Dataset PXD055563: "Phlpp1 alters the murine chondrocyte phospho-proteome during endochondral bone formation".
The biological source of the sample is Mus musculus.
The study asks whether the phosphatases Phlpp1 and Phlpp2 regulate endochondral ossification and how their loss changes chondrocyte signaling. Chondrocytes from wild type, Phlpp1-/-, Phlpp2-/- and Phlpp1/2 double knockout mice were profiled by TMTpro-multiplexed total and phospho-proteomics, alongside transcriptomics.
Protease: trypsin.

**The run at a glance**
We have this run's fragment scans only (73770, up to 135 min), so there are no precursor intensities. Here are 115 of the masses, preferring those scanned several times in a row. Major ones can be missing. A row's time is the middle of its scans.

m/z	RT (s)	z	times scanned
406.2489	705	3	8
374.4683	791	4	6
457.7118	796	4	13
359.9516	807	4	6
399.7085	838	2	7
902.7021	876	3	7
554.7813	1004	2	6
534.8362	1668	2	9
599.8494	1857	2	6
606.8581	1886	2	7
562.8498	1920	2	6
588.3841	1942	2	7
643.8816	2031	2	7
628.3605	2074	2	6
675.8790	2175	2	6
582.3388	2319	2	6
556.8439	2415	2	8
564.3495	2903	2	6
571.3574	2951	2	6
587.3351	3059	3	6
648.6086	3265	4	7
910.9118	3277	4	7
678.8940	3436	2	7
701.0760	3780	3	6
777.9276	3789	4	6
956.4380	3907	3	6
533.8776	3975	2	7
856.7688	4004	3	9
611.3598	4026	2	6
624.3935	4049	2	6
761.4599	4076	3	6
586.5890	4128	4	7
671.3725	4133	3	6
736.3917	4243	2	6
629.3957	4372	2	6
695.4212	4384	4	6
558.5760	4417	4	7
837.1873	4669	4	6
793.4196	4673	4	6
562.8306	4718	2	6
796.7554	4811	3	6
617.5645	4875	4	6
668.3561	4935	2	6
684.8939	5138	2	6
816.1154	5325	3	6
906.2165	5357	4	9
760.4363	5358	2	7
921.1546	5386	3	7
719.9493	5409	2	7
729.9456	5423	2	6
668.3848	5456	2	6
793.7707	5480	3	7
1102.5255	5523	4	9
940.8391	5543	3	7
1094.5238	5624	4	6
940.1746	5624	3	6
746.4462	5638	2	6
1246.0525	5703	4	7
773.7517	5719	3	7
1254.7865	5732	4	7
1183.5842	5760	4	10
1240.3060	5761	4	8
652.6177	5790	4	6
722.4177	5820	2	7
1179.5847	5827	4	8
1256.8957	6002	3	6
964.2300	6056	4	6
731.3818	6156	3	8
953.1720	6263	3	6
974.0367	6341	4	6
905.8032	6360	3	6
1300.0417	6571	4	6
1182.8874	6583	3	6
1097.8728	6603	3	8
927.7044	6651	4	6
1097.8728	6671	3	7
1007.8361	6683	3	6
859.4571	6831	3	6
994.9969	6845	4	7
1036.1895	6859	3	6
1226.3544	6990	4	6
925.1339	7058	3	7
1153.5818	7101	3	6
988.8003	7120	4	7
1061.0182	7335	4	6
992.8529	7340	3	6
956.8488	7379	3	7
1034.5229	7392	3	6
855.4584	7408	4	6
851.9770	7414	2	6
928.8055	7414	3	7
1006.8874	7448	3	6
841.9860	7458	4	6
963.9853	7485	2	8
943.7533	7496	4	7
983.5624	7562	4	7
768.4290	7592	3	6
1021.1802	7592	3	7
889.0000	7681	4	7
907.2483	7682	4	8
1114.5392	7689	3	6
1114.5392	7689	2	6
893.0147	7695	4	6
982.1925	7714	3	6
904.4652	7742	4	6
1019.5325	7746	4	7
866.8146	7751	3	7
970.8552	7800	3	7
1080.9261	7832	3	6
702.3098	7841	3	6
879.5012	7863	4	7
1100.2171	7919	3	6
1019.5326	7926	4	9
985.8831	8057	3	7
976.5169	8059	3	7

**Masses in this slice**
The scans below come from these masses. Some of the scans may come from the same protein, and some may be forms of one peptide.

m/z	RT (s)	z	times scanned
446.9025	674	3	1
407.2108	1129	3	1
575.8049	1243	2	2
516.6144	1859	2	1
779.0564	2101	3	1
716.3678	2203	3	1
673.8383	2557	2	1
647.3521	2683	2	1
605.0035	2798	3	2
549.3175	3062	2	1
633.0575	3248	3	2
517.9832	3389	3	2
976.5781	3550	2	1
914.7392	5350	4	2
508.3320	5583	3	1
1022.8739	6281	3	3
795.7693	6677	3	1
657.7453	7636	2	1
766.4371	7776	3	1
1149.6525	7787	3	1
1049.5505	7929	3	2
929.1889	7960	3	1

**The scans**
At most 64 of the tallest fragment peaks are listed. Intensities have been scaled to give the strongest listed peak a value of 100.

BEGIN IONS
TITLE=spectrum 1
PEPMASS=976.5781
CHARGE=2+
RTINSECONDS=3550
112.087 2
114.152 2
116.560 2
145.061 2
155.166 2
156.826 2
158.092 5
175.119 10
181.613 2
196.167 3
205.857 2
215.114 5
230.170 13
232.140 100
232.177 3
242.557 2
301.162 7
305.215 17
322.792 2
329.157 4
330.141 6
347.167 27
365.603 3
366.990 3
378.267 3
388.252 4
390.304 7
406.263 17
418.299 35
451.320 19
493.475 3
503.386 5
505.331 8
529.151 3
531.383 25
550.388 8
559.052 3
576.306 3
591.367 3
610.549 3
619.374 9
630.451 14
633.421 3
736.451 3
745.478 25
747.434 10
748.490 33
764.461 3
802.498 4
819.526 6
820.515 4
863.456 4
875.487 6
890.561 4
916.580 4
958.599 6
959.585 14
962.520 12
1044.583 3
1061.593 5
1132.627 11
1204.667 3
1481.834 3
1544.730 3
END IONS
Matched peaks:
y1	451.32
y2	550.39
y4	748.49
y5	819.53
y6	890.56
b1	406.26
b2	505.33
b3	619.37
b4	747.43
b5	875.49
b6	962.52
b7	1061.59
b8	1132.63
y3-H2O	633.42
y5-NH3	802.50
a1	378.27
tag ion	305.22
Peptide matches:
  [TMTpro]-TVNQQSVAAPTVK[TMTpro] isolated at M+1, 0.99

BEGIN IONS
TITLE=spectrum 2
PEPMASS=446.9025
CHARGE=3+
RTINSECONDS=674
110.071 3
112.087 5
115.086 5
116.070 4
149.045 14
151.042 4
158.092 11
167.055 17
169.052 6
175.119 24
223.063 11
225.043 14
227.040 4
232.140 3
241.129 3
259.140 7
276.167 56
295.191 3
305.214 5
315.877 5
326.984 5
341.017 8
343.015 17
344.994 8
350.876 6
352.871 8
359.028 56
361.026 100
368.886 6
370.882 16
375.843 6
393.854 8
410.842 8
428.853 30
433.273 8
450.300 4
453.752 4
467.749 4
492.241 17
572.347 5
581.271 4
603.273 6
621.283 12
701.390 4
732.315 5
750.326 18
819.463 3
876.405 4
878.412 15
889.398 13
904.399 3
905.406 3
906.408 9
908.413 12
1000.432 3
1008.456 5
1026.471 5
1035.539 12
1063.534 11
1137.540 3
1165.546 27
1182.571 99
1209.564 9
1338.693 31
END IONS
Matched peaks:
y1	175.12
y2	276.17
y4	492.24
y5	621.28
y6	750.33
b1	433.27
b2 2+	295.19
b5 2+	467.75
b6	1063.53
y1-NH3	158.09
y2-NH3	259.14
y5-H2O	603.27
y6-H2O	732.32
y7-NH3	889.40
b2-NH3	572.35
b3-NH3	701.39
a6	1035.54
precursor	1338.69
R-NH3 immonium	112.09
tag ion	305.21
Peptide matches:
  [TMTpro]-QREESETR, 0.99

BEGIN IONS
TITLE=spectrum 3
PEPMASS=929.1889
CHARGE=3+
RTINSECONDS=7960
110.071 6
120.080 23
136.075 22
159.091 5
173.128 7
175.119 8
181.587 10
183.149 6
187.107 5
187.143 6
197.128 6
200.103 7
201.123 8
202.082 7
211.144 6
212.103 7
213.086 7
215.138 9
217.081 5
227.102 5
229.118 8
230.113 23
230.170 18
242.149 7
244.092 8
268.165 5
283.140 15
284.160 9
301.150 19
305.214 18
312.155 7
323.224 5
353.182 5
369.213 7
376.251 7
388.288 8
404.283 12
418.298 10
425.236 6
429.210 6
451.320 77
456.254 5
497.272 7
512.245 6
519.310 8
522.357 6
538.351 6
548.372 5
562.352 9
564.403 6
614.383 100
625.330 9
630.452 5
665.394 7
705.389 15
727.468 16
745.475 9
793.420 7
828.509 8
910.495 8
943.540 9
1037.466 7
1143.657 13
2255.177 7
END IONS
Matched peaks:
y1	451.32
y2	614.38
y3	727.47
y4	828.51
y5	943.54
y7	1143.66
b2	230.11
b3	301.15
b4	429.21
b2-H2O	212.10
b2-NH3	213.09
b3-H2O	283.14
b5-H2O	512.25
b6-H2O	625.33
b9-H2O	910.50
LS-CO internal	173.13
VS internal	187.11
TI-CO internal	187.14
TI-H2O internal	197.13
QA internal	200.10
LS internal	201.12
SN internal	202.08
TI internal	215.14
DT internal	217.08
LD internal	229.12
Y immonium	136.08
tag ion	305.21
Peptide matches:
  TQAQTIVSVLSTLSNVSLDTIYK[TMTpro], 0.90

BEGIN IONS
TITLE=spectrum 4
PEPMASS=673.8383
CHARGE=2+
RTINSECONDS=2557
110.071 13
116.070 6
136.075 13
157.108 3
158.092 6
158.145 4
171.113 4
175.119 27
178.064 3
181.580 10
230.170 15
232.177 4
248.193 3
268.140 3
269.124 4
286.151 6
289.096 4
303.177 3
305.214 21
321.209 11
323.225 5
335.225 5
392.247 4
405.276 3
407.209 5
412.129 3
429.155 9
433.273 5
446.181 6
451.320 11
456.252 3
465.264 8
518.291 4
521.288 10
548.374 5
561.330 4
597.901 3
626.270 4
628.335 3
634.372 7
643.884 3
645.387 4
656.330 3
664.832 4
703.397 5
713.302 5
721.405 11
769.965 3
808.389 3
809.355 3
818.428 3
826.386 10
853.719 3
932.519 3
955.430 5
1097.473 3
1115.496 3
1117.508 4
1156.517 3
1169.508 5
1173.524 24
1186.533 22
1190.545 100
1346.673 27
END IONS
Matched peaks:
y1	175.12
y2	303.18
y4	626.27
y5	713.30
y6	826.39
y7	955.43
b1	392.25
b2	521.29
b3	634.37
b4	721.41
y1-H2O	157.11
y1-NH3	158.09
y2-NH3	286.15
y3-NH3	446.18
y6-NH3	809.36
b4-H2O	703.40
precursor-H2O 2+	664.83
precursor	1346.67
Y immonium	136.08
tag ion	305.21
Peptide matches:
  [TMTpro]-SEISYC[Carbamidomethyl]QR, 0.99

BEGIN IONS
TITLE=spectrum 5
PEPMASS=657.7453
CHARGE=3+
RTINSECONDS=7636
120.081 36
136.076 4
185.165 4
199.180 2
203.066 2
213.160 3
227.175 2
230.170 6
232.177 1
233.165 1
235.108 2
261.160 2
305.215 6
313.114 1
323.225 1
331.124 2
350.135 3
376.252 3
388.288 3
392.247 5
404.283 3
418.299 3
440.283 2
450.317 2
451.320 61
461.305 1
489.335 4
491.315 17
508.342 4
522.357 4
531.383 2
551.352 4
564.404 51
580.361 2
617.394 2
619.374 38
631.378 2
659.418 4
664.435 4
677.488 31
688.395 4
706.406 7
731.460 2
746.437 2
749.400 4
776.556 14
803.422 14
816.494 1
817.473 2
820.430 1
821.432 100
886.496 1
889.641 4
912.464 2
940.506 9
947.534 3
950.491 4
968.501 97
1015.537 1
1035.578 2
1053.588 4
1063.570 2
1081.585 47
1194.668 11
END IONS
Matched peaks:
y1	451.32
y2	564.40
y3	677.49
y4	776.56
y5	889.64
b1	392.25
b2	491.32
b3	619.37
b4	706.41
b5	821.43
b6	968.50
b7	1081.59
b8	1194.67
y10-H2O 2+	731.46
b4-H2O	688.40
b5-H2O	803.42
b6-H2O	950.49
b7-H2O	1063.57
a6	940.51
a7	1053.59
LV-CO internal	185.17
LL-CO internal	199.18
SD internal	203.07
LV internal	213.16
LL internal	227.18
FL-CO internal	233.17
FL internal	261.16
QSD-H2O internal	313.11
QSD internal	331.12
SDF internal	350.14
F immonium	120.08
tag ion	305.22
Peptide matches:
  [TMTpro]-SVQSDFLLVILK[TMTpro] isolated at M+1, 0.99

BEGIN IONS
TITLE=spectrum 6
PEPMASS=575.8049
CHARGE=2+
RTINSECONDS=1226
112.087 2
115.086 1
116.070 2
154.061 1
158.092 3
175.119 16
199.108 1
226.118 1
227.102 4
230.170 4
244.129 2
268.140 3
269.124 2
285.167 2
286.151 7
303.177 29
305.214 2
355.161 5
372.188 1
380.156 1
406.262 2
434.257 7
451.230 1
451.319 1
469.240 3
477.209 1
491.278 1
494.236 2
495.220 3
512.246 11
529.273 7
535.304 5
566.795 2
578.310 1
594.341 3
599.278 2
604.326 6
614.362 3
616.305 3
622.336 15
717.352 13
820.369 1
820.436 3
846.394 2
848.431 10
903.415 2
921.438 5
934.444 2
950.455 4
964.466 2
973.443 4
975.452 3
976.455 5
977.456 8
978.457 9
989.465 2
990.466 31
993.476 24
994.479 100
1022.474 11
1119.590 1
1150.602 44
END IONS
Matched peaks:
y1	175.12
y2	303.18
y4	529.27
y5	616.31
y6	717.35
b1	434.26
b2	535.30
b3	622.34
b5	848.43
y1-NH3	158.09
y2-H2O	285.17
y2-NH3	286.15
y4-NH3	512.25
y5-NH3	599.28
b3-H2O	604.33
a1	406.26
a3	594.34
a5	820.44
precursor-H2O 2+	566.80
precursor	1150.60
PEQ internal	355.16
R-NH3 immonium	112.09
tag ion	305.21
Peptide matches:
  [TMTpro]-ETSPEQR, 0.99

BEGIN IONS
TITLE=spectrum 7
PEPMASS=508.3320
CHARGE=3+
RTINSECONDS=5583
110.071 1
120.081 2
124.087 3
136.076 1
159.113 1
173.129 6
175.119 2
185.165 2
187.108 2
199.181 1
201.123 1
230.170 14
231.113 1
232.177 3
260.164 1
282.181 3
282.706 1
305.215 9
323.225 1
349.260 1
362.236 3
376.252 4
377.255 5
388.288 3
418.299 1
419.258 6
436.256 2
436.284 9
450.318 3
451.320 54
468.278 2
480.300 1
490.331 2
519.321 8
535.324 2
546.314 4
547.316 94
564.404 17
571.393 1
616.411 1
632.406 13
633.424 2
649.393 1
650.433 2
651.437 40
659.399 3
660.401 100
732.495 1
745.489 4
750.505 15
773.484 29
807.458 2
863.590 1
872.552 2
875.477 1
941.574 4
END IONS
Matched peaks:
y1	451.32
y2	564.40
y2 2+	282.71
y3	651.44
y4	750.51
y5	863.59
b1	362.24
b2	419.26
b3	547.32
b4	660.40
b5	773.48
b6	872.55
y3-H2O	633.42
y4-H2O	732.50
b7-H2O	941.57
a3	519.32
a4	632.41
a5	745.49
VS-CO internal	159.11
SL-CO internal	173.13
VS internal	187.11
SL internal	201.12
tag ion	305.22
Peptide matches:
  [TMTpro]-GGQLLVSLK[TMTpro], 0.99

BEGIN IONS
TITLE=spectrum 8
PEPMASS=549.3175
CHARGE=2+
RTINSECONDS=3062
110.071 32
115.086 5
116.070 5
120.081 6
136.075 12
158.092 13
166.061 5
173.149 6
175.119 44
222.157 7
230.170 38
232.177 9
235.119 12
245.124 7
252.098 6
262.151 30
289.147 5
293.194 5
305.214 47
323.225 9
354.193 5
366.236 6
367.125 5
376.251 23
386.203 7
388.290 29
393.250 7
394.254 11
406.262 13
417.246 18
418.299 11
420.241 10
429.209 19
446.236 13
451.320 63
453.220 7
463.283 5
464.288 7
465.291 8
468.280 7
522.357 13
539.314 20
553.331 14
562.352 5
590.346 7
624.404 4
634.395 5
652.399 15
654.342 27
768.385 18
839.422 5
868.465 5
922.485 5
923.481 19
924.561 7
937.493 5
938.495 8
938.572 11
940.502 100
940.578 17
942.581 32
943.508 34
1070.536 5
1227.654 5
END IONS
Matched peaks:
y1	175.12
y2	262.15
y4	446.24
b1	406.26
b2	553.33
b3	652.40
y1-NH3	158.09
y2-NH3	245.12
y4-NH3	429.21
b3-H2O	634.40
a3	624.40
F immonium	120.08
tag ion	305.21
Peptide matches:
  [TMTpro]-TFVPSSR, 0.45
  [TMTpro]-FSLPSSR, 0.10
More than one peptide fits the precursor and some of the fragments.

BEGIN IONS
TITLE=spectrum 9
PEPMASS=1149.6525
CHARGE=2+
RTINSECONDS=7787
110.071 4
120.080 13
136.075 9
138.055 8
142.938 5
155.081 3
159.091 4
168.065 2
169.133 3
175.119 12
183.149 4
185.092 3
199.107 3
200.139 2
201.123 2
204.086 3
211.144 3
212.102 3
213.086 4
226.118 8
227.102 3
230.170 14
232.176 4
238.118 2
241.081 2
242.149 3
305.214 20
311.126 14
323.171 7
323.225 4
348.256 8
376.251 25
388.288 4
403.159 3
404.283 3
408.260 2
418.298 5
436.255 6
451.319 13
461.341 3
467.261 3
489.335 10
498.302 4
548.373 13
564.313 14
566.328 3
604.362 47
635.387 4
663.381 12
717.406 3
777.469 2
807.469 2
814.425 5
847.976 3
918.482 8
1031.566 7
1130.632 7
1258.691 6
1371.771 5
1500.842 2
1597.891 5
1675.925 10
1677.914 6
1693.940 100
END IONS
Matched peaks:
y1	175.12
y6	717.41
y8	918.48
y9	1031.57
y10	1130.63
y11	1258.69
y12	1371.77
y15	1693.94
b1	376.25
b2	489.34
b3	604.36
y4-NH3	498.30
y7-NH3	814.43
y15-H2O	1675.93
a1	348.26
a2	461.34
DP-CO internal	185.09
IS internal	201.12
DP internal	213.09
PQ internal	226.12
QL internal	242.15
PPQ internal	323.17
PPQL internal	436.26
PQLQ internal	467.26
PPQLQ internal	564.31
PQLQV internal	566.33
PPQLQV internal	663.38
tag ion	305.21
Peptide matches:
  [TMTpro]-ALDPPQLQVISNAMNLLR isolated at M+1, 0.99

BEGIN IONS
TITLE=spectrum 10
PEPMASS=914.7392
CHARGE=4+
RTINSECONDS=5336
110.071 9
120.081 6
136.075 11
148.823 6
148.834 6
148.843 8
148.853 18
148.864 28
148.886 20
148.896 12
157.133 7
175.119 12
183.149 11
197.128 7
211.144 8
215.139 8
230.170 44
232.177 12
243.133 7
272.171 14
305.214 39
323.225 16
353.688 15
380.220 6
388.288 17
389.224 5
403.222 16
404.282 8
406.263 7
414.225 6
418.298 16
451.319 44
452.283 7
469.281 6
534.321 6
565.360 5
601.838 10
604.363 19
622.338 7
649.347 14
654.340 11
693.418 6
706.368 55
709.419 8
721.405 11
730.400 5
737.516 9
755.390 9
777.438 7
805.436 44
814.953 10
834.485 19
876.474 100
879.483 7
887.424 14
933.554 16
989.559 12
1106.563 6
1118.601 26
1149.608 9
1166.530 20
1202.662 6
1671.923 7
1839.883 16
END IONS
Matched peaks:
y1	451.32
y2	565.36
y4	709.42
y9	1202.66
y9 2+	601.84
b1	406.26
b3	622.34
b4	721.41
b5	834.49
b6	933.55
y14-H2O 2+	876.47
tag ion	305.21
Peptide matches:
  [TMTpro]-TSEVLVPSNGTANNVVQEPVNPPADISGNK[TMTpro], 0.90
Another precursor seems to contribute: [TMTpro]-TQDGVALEIQPLNSQEGLDSEDK[TMTpro]EK[TMTpro]/4 at m/z 914.74, with b2 534.32, b3 649.35, b4 706.37, b5 805.44, b7 989.56, b8 1118.60

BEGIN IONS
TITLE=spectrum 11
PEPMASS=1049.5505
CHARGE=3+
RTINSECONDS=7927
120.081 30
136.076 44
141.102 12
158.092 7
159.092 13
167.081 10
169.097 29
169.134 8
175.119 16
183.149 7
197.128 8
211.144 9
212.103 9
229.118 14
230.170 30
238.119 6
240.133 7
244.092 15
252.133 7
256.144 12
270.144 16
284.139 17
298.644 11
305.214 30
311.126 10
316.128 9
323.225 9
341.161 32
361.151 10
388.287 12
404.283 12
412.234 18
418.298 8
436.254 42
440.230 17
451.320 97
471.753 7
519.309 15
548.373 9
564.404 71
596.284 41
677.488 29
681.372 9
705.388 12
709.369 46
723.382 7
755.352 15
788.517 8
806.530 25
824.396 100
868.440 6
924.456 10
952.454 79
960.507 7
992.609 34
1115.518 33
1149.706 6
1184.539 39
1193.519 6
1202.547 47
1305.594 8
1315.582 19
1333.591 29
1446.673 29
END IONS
Matched peaks:
y1	451.32
y2	564.40
y3	677.49
y4	806.53
y5	992.61
b1	436.25
b2	596.28
b3	709.37
b4	824.40
b5	952.45
b6	1115.52
b7	1202.55
b8	1333.59
b9	1446.67
y4-H2O	788.52
b7-H2O	1184.54
b8-H2O	1315.58
a3	681.37
a5	924.46
a8	1305.59
PA-CO internal	141.10
PA internal	169.10
LP-CO internal	183.15
LP internal	211.14
LD internal	229.12
DQ internal	244.09
PAT-H2O internal	252.13
PW-CO internal	256.14
PAT internal	270.14
PW internal	284.14
WE internal	316.13
PWG internal	341.16
PWGV internal	440.23
PWGVWE internal	755.35
Y immonium	136.08
W immonium	159.09
tag ion	305.21
Peptide matches:
  [TMTpro]-MC[Carbamidomethyl]LDQYSMLPATPWGVWEIIK[TMTpro], 0.99

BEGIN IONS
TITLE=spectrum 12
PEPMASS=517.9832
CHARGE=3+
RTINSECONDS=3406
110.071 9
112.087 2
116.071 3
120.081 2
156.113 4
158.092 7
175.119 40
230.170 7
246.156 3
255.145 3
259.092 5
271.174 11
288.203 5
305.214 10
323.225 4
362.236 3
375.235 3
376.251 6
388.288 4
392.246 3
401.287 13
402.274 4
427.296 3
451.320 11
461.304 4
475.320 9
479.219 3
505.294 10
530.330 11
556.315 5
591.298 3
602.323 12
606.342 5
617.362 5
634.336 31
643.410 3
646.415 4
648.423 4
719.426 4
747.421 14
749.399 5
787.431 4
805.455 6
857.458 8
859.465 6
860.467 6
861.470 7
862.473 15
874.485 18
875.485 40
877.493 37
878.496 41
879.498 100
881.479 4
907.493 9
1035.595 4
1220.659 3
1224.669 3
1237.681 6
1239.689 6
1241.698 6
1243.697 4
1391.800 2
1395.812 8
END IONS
Matched peaks:
y1	175.12
y4 2+	402.27
b1	392.25
b4	749.40
y1-NH3	158.09
y2-NH3	255.15
R-NH3 immonium	112.09
tag ion	305.21
Peptide matches:
  [TMTpro]-SLEDVK[TMTpro]PR, 0.90

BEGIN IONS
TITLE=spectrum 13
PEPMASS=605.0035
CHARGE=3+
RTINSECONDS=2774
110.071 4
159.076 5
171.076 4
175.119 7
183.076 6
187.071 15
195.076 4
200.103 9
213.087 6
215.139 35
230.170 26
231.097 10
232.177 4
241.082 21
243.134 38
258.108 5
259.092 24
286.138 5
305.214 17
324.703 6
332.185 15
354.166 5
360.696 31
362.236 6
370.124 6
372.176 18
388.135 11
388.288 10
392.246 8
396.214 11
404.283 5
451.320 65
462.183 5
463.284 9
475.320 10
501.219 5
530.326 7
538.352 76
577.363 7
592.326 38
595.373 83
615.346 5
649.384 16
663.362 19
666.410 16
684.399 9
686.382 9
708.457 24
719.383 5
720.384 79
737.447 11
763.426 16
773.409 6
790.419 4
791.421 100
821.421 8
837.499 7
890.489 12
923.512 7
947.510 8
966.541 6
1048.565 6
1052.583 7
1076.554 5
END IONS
Matched peaks:
y1	451.32
y2	538.35
y3	666.41
y4	737.45
y6	923.51
b1	392.25
b2	463.28
b3	592.33
b4	663.36
b5	720.38
b6	791.42
b7	890.49
b8	947.51
b9	1076.55
y3-NH3	649.38
y3-H2O 2+	324.70
b6-H2O	773.41
a6	763.43
a9	1048.57
GE-CO internal	159.08
GE internal	187.07
AQ internal	200.10
EAG internal	258.11
VGE internal	286.14
tag ion	305.21
Peptide matches:
  [TMTpro]-SAEAGAVGEAQSK[TMTpro], 0.99

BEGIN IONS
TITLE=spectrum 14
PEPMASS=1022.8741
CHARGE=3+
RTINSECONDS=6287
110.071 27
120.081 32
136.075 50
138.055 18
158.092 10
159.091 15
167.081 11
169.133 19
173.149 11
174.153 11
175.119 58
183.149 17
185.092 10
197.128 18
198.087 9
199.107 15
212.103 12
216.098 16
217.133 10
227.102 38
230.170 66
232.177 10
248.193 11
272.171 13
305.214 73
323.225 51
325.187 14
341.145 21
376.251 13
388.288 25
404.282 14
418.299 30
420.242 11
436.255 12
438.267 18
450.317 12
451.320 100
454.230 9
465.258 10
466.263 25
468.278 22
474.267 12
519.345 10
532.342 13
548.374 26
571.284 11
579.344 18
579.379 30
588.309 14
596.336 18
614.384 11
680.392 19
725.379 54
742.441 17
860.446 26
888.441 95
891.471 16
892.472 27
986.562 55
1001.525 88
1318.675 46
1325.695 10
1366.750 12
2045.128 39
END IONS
Matched peaks:
y1	451.32
y2	579.38
y3	742.44
y5	986.56
b1	468.28
b2	596.34
b3	725.38
b4	888.44
b5	1001.53
b8	1325.70
a4	860.45
SGA-H2O internal	198.09
SGA internal	216.10
PVQ internal	325.19
PELN internal	454.23
F immonium	120.08
Y immonium	136.08
tag ion	305.21
Peptide matches:
  [TMTpro]-YQEYIPVQSGASPELNPFYQK[TMTpro], 0.99

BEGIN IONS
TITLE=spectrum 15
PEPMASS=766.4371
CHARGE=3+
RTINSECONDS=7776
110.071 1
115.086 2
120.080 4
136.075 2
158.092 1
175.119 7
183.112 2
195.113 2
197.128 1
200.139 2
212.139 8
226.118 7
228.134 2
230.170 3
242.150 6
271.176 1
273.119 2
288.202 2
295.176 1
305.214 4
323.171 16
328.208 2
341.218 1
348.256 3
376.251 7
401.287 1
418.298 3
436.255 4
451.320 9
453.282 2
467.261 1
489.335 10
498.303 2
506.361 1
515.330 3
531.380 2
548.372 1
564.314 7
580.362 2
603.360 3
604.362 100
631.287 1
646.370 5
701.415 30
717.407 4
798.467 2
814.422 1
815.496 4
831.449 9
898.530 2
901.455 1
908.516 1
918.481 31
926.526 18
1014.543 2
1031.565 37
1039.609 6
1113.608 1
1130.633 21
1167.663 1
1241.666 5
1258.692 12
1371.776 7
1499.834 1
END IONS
Matched peaks:
y1	175.12
y2	288.20
y3	401.29
y4	515.33
y5	646.37
y6	717.41
y7	831.45
y8	918.48
y9	1031.57
y10	1130.63
y11	1258.69
y12	1371.78
y13	1499.83
b1	376.25
b2	489.34
b3	604.36
b4	701.42
b5	798.47
b6	926.53
b7	1039.61
b8	1167.66
y1-NH3	158.09
y2-NH3	271.18
y4-NH3	498.30
y7-NH3	814.42
y8-NH3	901.46
y9-NH3	1014.54
y10-NH3	1113.61
y11-NH3	1241.67
b6-H2O	908.52
a1	348.26
a6	898.53
PP internal	195.11
QV-CO internal	200.14
PQ internal	226.12
QV internal	228.13
QL internal	242.15
SNA internal	273.12
PPQ internal	323.17
LQV internal	341.22
PPQL internal	436.26
PQLQ internal	467.26
PPQLQ internal	564.31
tag ion	305.21
Peptide matches:
  [TMTpro]-ALDPPQLQVISNAMNLLR, 0.99

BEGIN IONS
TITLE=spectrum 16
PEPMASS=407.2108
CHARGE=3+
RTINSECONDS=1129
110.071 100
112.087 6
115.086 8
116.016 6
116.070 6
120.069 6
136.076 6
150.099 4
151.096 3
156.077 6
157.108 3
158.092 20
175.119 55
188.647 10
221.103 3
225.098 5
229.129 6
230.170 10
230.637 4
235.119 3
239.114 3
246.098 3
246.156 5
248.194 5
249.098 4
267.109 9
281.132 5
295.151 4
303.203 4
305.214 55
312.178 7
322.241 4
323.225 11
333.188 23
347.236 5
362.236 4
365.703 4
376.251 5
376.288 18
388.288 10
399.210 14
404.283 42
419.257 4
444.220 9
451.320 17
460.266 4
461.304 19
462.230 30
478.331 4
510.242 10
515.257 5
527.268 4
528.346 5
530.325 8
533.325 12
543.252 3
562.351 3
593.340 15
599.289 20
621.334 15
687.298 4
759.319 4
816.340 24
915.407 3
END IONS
Matched peaks:
y1	175.12
y2	246.16
y3	333.19
y4	462.23
y5	599.29
y6	759.32
y7	816.34
b1	404.28
b2	461.30
b3	621.33
b5 2+	444.22
y1-H2O	157.11
y1-NH3	158.09
y2-NH3	229.13
a1	376.29
a3	593.34
HE-CO internal	239.11
HE-H2O internal	249.10
HE internal	267.11
H immonium	110.07
R-NH3 immonium	112.09
tag ion	305.21
Peptide matches:
  [TMTpro]-VGC[Carbamidomethyl]HESAR, 0.99

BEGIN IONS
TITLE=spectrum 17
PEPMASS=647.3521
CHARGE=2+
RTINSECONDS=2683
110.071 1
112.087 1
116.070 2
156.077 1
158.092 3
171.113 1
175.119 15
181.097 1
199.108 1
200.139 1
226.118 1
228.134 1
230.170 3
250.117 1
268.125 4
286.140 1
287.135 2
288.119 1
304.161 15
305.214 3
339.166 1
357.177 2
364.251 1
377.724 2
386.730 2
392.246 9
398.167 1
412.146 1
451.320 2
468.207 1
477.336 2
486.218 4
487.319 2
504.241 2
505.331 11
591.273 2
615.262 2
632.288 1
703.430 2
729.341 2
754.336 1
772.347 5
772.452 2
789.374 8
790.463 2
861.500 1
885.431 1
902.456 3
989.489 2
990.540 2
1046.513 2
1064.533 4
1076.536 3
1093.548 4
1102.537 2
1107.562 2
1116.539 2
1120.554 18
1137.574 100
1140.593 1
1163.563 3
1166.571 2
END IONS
Matched peaks:
y1	175.12
y2	304.16
y4	504.24
y5	591.27
y7	789.37
y8	902.46
b1	392.25
b2	505.33
b4	703.43
b5	790.46
b6	861.50
b7	990.54
y1-NH3	158.09
y2-NH3	287.14
y7-NH3	772.35
y8-NH3	885.43
b2-H2O	487.32
b5-H2O	772.45
a1	364.25
a2	477.34
PTS internal	286.14
SAE internal	288.12
PTSA internal	357.18
PTSAE internal	486.22
PTSAEE internal	615.26
R-NH3 immonium	112.09
tag ion	305.21
Peptide matches:
  [TMTpro]-SLPTSAEER, 0.99

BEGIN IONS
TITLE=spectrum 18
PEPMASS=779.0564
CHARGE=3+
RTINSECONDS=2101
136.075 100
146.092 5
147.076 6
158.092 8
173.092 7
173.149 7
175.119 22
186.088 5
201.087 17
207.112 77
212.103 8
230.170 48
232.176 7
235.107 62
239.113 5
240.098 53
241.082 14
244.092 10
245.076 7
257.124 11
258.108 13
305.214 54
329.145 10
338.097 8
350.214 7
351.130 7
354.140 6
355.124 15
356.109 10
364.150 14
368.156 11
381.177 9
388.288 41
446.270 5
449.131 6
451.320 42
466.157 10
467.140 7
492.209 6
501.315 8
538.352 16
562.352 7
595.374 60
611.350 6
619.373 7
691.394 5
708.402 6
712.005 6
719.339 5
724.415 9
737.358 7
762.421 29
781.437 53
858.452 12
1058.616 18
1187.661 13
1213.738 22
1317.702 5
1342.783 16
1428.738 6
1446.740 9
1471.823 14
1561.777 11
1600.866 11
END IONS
Matched peaks:
y1	451.32
y2	538.35
y3	595.37
y4	724.42
y5	781.44
y6	1213.74
y7	1342.78
y8	1471.82
y9	1600.87
y10 2+	858.45
b2	235.11
b3	364.15
b4	492.21
a2	207.11
AE-CO internal	173.09
AE internal	201.09
EQ-H2O internal	240.10
QD internal	244.09
DE internal	245.08
QQ internal	257.12
EQ internal	258.11
AEQ internal	329.15
EK[TMTpro] internal	562.35
EK[TMTpro]G internal	619.37
EEK[TMTpro] internal	691.39
Y immonium	136.08
tag ion	305.21
Peptide matches:
  YAEQQDEEEK[TMTpro]GEGSK[TMTpro], 0.99

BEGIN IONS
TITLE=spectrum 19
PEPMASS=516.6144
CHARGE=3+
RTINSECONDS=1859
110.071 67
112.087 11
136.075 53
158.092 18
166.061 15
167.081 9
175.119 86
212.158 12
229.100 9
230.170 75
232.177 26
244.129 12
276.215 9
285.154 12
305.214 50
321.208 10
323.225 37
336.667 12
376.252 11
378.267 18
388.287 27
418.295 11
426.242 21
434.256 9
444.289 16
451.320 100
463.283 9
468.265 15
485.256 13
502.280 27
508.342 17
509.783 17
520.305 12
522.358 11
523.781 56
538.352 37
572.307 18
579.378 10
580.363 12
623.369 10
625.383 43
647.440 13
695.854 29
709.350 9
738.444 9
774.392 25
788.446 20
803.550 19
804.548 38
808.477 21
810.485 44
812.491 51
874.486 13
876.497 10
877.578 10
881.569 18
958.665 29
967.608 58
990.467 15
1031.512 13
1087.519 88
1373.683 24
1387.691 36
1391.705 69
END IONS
Matched peaks:
y1	175.12
y4	502.28
y7	774.39
y9	990.47
y10	1087.52
b7 2+	523.78
b8 2+	572.31
y1-NH3	158.09
y4-NH3	485.26
R-NH3 immonium	112.09
tag ion	305.21
Peptide matches:
  [TMTpro]-RPSEGSQPMVR, 0.99

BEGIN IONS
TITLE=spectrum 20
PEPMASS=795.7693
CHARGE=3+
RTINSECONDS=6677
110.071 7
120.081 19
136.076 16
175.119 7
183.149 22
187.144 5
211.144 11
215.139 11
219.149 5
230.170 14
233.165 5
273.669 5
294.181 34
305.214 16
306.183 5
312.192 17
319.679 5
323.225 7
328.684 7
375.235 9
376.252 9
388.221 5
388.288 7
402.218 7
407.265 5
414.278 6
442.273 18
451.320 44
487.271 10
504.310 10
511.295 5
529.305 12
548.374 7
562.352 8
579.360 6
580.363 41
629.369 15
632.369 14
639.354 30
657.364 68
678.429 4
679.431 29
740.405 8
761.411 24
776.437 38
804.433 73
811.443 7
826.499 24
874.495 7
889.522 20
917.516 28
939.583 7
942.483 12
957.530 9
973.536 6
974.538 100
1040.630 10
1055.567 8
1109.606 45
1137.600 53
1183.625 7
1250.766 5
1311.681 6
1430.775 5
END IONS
Matched peaks:
y1	175.12
y3	375.24
y6	740.41
y7	811.44
y8	942.48
y9	1055.57
y10	1183.63
y11	1311.68
b1	376.25
b2	504.31
b3	632.37
b4	761.41
b5	874.50
y14-NH3 2+	804.43
b6-H2O	957.53
H immonium	110.07
tag ion	305.21
Peptide matches:
  [TMTpro]-AQQEITVQQLMAHLDSIR, 0.99

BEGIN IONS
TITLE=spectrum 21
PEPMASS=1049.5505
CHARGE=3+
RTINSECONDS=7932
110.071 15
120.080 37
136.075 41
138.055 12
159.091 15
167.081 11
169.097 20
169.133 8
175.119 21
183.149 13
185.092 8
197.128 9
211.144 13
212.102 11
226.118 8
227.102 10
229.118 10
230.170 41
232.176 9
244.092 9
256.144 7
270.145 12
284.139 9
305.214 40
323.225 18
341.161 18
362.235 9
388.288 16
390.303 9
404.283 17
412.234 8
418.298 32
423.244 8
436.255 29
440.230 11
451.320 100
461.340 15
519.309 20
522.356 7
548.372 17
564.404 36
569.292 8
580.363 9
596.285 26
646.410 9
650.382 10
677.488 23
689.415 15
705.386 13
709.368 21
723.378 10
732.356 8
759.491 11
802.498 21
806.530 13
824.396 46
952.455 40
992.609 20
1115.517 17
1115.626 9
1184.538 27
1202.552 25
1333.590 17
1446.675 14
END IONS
Same precursor as scan 11 and at about the same time. The peaks in common include scan 11's b7, b8, b9, y1, y2, y3, y4 and y5.
Matched peaks:
y1	451.32
y2	564.40
y3	677.49
y4	806.53
y5	992.61
b1	436.26
b2	596.29
b3	709.37
b4	824.40
b5	952.46
b6	1115.52
b7	1202.55
b8	1333.59
b9	1446.68
b7-H2O	1184.54
PA internal	169.10
LP-CO internal	183.15
LP internal	211.14
LD internal	229.12
DQ internal	244.09
PW-CO internal	256.14
PAT internal	270.15
PW internal	284.14
PWG internal	341.16
PWGV internal	440.23
Y immonium	136.08
W immonium	159.09
tag ion	305.21
Peptide matches:
  [TMTpro]-MC[Carbamidomethyl]LDQYSMLPATPWGVWEIIK[TMTpro], 0.99

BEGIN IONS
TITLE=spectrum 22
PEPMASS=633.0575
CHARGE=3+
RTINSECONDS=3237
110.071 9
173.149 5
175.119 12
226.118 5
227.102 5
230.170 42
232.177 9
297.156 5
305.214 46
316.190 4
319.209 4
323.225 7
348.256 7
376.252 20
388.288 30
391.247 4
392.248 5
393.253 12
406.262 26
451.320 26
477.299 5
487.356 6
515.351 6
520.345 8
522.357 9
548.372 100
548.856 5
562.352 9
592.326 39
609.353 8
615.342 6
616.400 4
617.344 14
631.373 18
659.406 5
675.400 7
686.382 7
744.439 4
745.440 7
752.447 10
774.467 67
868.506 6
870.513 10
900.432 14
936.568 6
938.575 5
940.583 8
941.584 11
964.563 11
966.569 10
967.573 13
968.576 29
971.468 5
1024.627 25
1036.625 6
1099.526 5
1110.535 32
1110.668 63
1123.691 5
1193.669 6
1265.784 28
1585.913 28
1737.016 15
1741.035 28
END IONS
Matched peaks:
y1	451.32
y2	548.37
y4	774.47
b1	376.25
b2	477.30
b3	592.33
b4	1024.63
b5	1123.69
b5 2+	562.35
b7 2+	675.40
y3-H2O	659.41
y8-H2O 2+	752.45
a1	348.26
tag ion	305.21
Peptide matches:
  [TMTpro]-ATDK[TMTpro]VPEPK[TMTpro], 0.99

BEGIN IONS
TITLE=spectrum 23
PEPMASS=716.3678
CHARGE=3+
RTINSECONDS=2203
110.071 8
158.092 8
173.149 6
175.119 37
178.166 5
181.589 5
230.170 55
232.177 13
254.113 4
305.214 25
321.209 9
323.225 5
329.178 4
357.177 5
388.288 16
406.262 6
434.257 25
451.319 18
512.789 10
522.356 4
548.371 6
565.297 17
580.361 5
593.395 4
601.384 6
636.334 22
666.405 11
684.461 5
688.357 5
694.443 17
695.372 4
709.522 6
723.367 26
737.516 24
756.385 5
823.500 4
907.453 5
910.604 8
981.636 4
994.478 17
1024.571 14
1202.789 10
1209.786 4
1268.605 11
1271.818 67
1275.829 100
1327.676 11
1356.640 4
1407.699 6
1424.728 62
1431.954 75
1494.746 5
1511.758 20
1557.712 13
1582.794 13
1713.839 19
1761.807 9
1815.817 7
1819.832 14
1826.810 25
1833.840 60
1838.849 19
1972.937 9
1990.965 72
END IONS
Matched peaks:
y1	175.12
y4	823.50
y6	1024.57
y6 2+	512.79
y9	1327.68
y10	1424.73
y11	1511.76
y11 2+	756.39
y12	1582.79
y13	1713.84
b1	434.26
b2	565.30
b3	636.33
b4	723.37
b6	907.45
b7	994.48
y1-NH3	158.09
y10-NH3	1407.70
y11-NH3	1494.75
a1	406.26
a4	695.37
tag ion	305.21
Peptide matches:
  [TMTpro]-EMASPSSESNESK[TMTpro]R, 0.99

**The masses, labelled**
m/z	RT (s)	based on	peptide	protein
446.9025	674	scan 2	[TMTpro]-QREESETR	Prrc2c
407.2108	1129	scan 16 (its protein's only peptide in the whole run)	[TMTpro]-VGC[Carbamidomethyl]HESAR	Ikbkg (rests on one peptide)
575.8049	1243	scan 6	[TMTpro]-ETSPEQR	Des
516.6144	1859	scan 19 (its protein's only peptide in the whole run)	[TMTpro]-RPSEGSQPMVR	Camsap1 (rests on one peptide)
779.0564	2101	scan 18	YAEQQDEEEK[TMTpro]GEGSK[TMTpro]	Dhx29
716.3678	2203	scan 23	[TMTpro]-EMASPSSESNESK[TMTpro]R	Sec23ip
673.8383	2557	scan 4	[TMTpro]-SEISYC[Carbamidomethyl]QR	Dhx29
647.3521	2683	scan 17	[TMTpro]-SLPTSAEER	Prrc2c
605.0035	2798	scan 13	[TMTpro]-SAEAGAVGEAQSK[TMTpro]	Dhx29
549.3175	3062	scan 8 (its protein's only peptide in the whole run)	[TMTpro]-TFVPSSR (only a guess)	Lcn2, if the peptide is right (rests on one peptide)
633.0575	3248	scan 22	[TMTpro]-ATDK[TMTpro]VPEPK[TMTpro]	Prrc2c
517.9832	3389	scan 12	[TMTpro]-SLEDVK[TMTpro]PR	Prrc2c
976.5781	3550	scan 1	[TMTpro]-TVNQQSVAAPTVK[TMTpro] isolated at M+1	Prrc2c
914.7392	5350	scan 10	[TMTpro]-TSEVLVPSNGTANNVVQEPVNPPADISGNK[TMTpro]	Prrc2c
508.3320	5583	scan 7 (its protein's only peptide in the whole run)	[TMTpro]-GGQLLVSLK[TMTpro]	Utp15 (rests on one peptide)
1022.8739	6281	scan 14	[TMTpro]-YQEYIPVQSGASPELNPFYQK[TMTpro]	Dhx29
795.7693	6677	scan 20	[TMTpro]-AQQEITVQQLMAHLDSIR	Ccdc90b
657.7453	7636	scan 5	[TMTpro]-SVQSDFLLVILK[TMTpro] isolated at M+1	Dhx29
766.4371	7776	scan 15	[TMTpro]-ALDPPQLQVISNAMNLLR	Dhx29
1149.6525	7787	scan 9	[TMTpro]-ALDPPQLQVISNAMNLLR isolated at M+1	Dhx29
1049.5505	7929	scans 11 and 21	[TMTpro]-MC[Carbamidomethyl]LDQYSMLPATPWGVWEIIK[TMTpro]	Mthfd2
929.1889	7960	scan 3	TQAQTIVSVLSTLSNVSLDTIYK[TMTpro]	Ccdc90b

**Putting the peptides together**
- Scans 1, 2, 10, 12, 17 and 22: 6 peptides of Protein PRRC2C (Prrc2c, Q3TLH4). These scans cover residues 853-860, 878-886, 1094-1106, 1211-1218, 1422-1451 and 2028-2036 of its 2846 residues.
- Scans 3 and 20: 2 peptides of Coiled-coil domain-containing protein 90B, mitochondrial (Ccdc90b, Q8C3X2). These scans cover residues 78-100 and 106-123 of its 256 residues.
- Scans 4, 5, 9, 13, 14, 15 and 18: 6 peptides of ATP-dependent RNA helicase DHX29 (Dhx29, Q6PGC1). These scans cover residues 27-39, 234-248, 707-718, 807-827, 1036-1053 and 1155-1162 of its 1365 residues.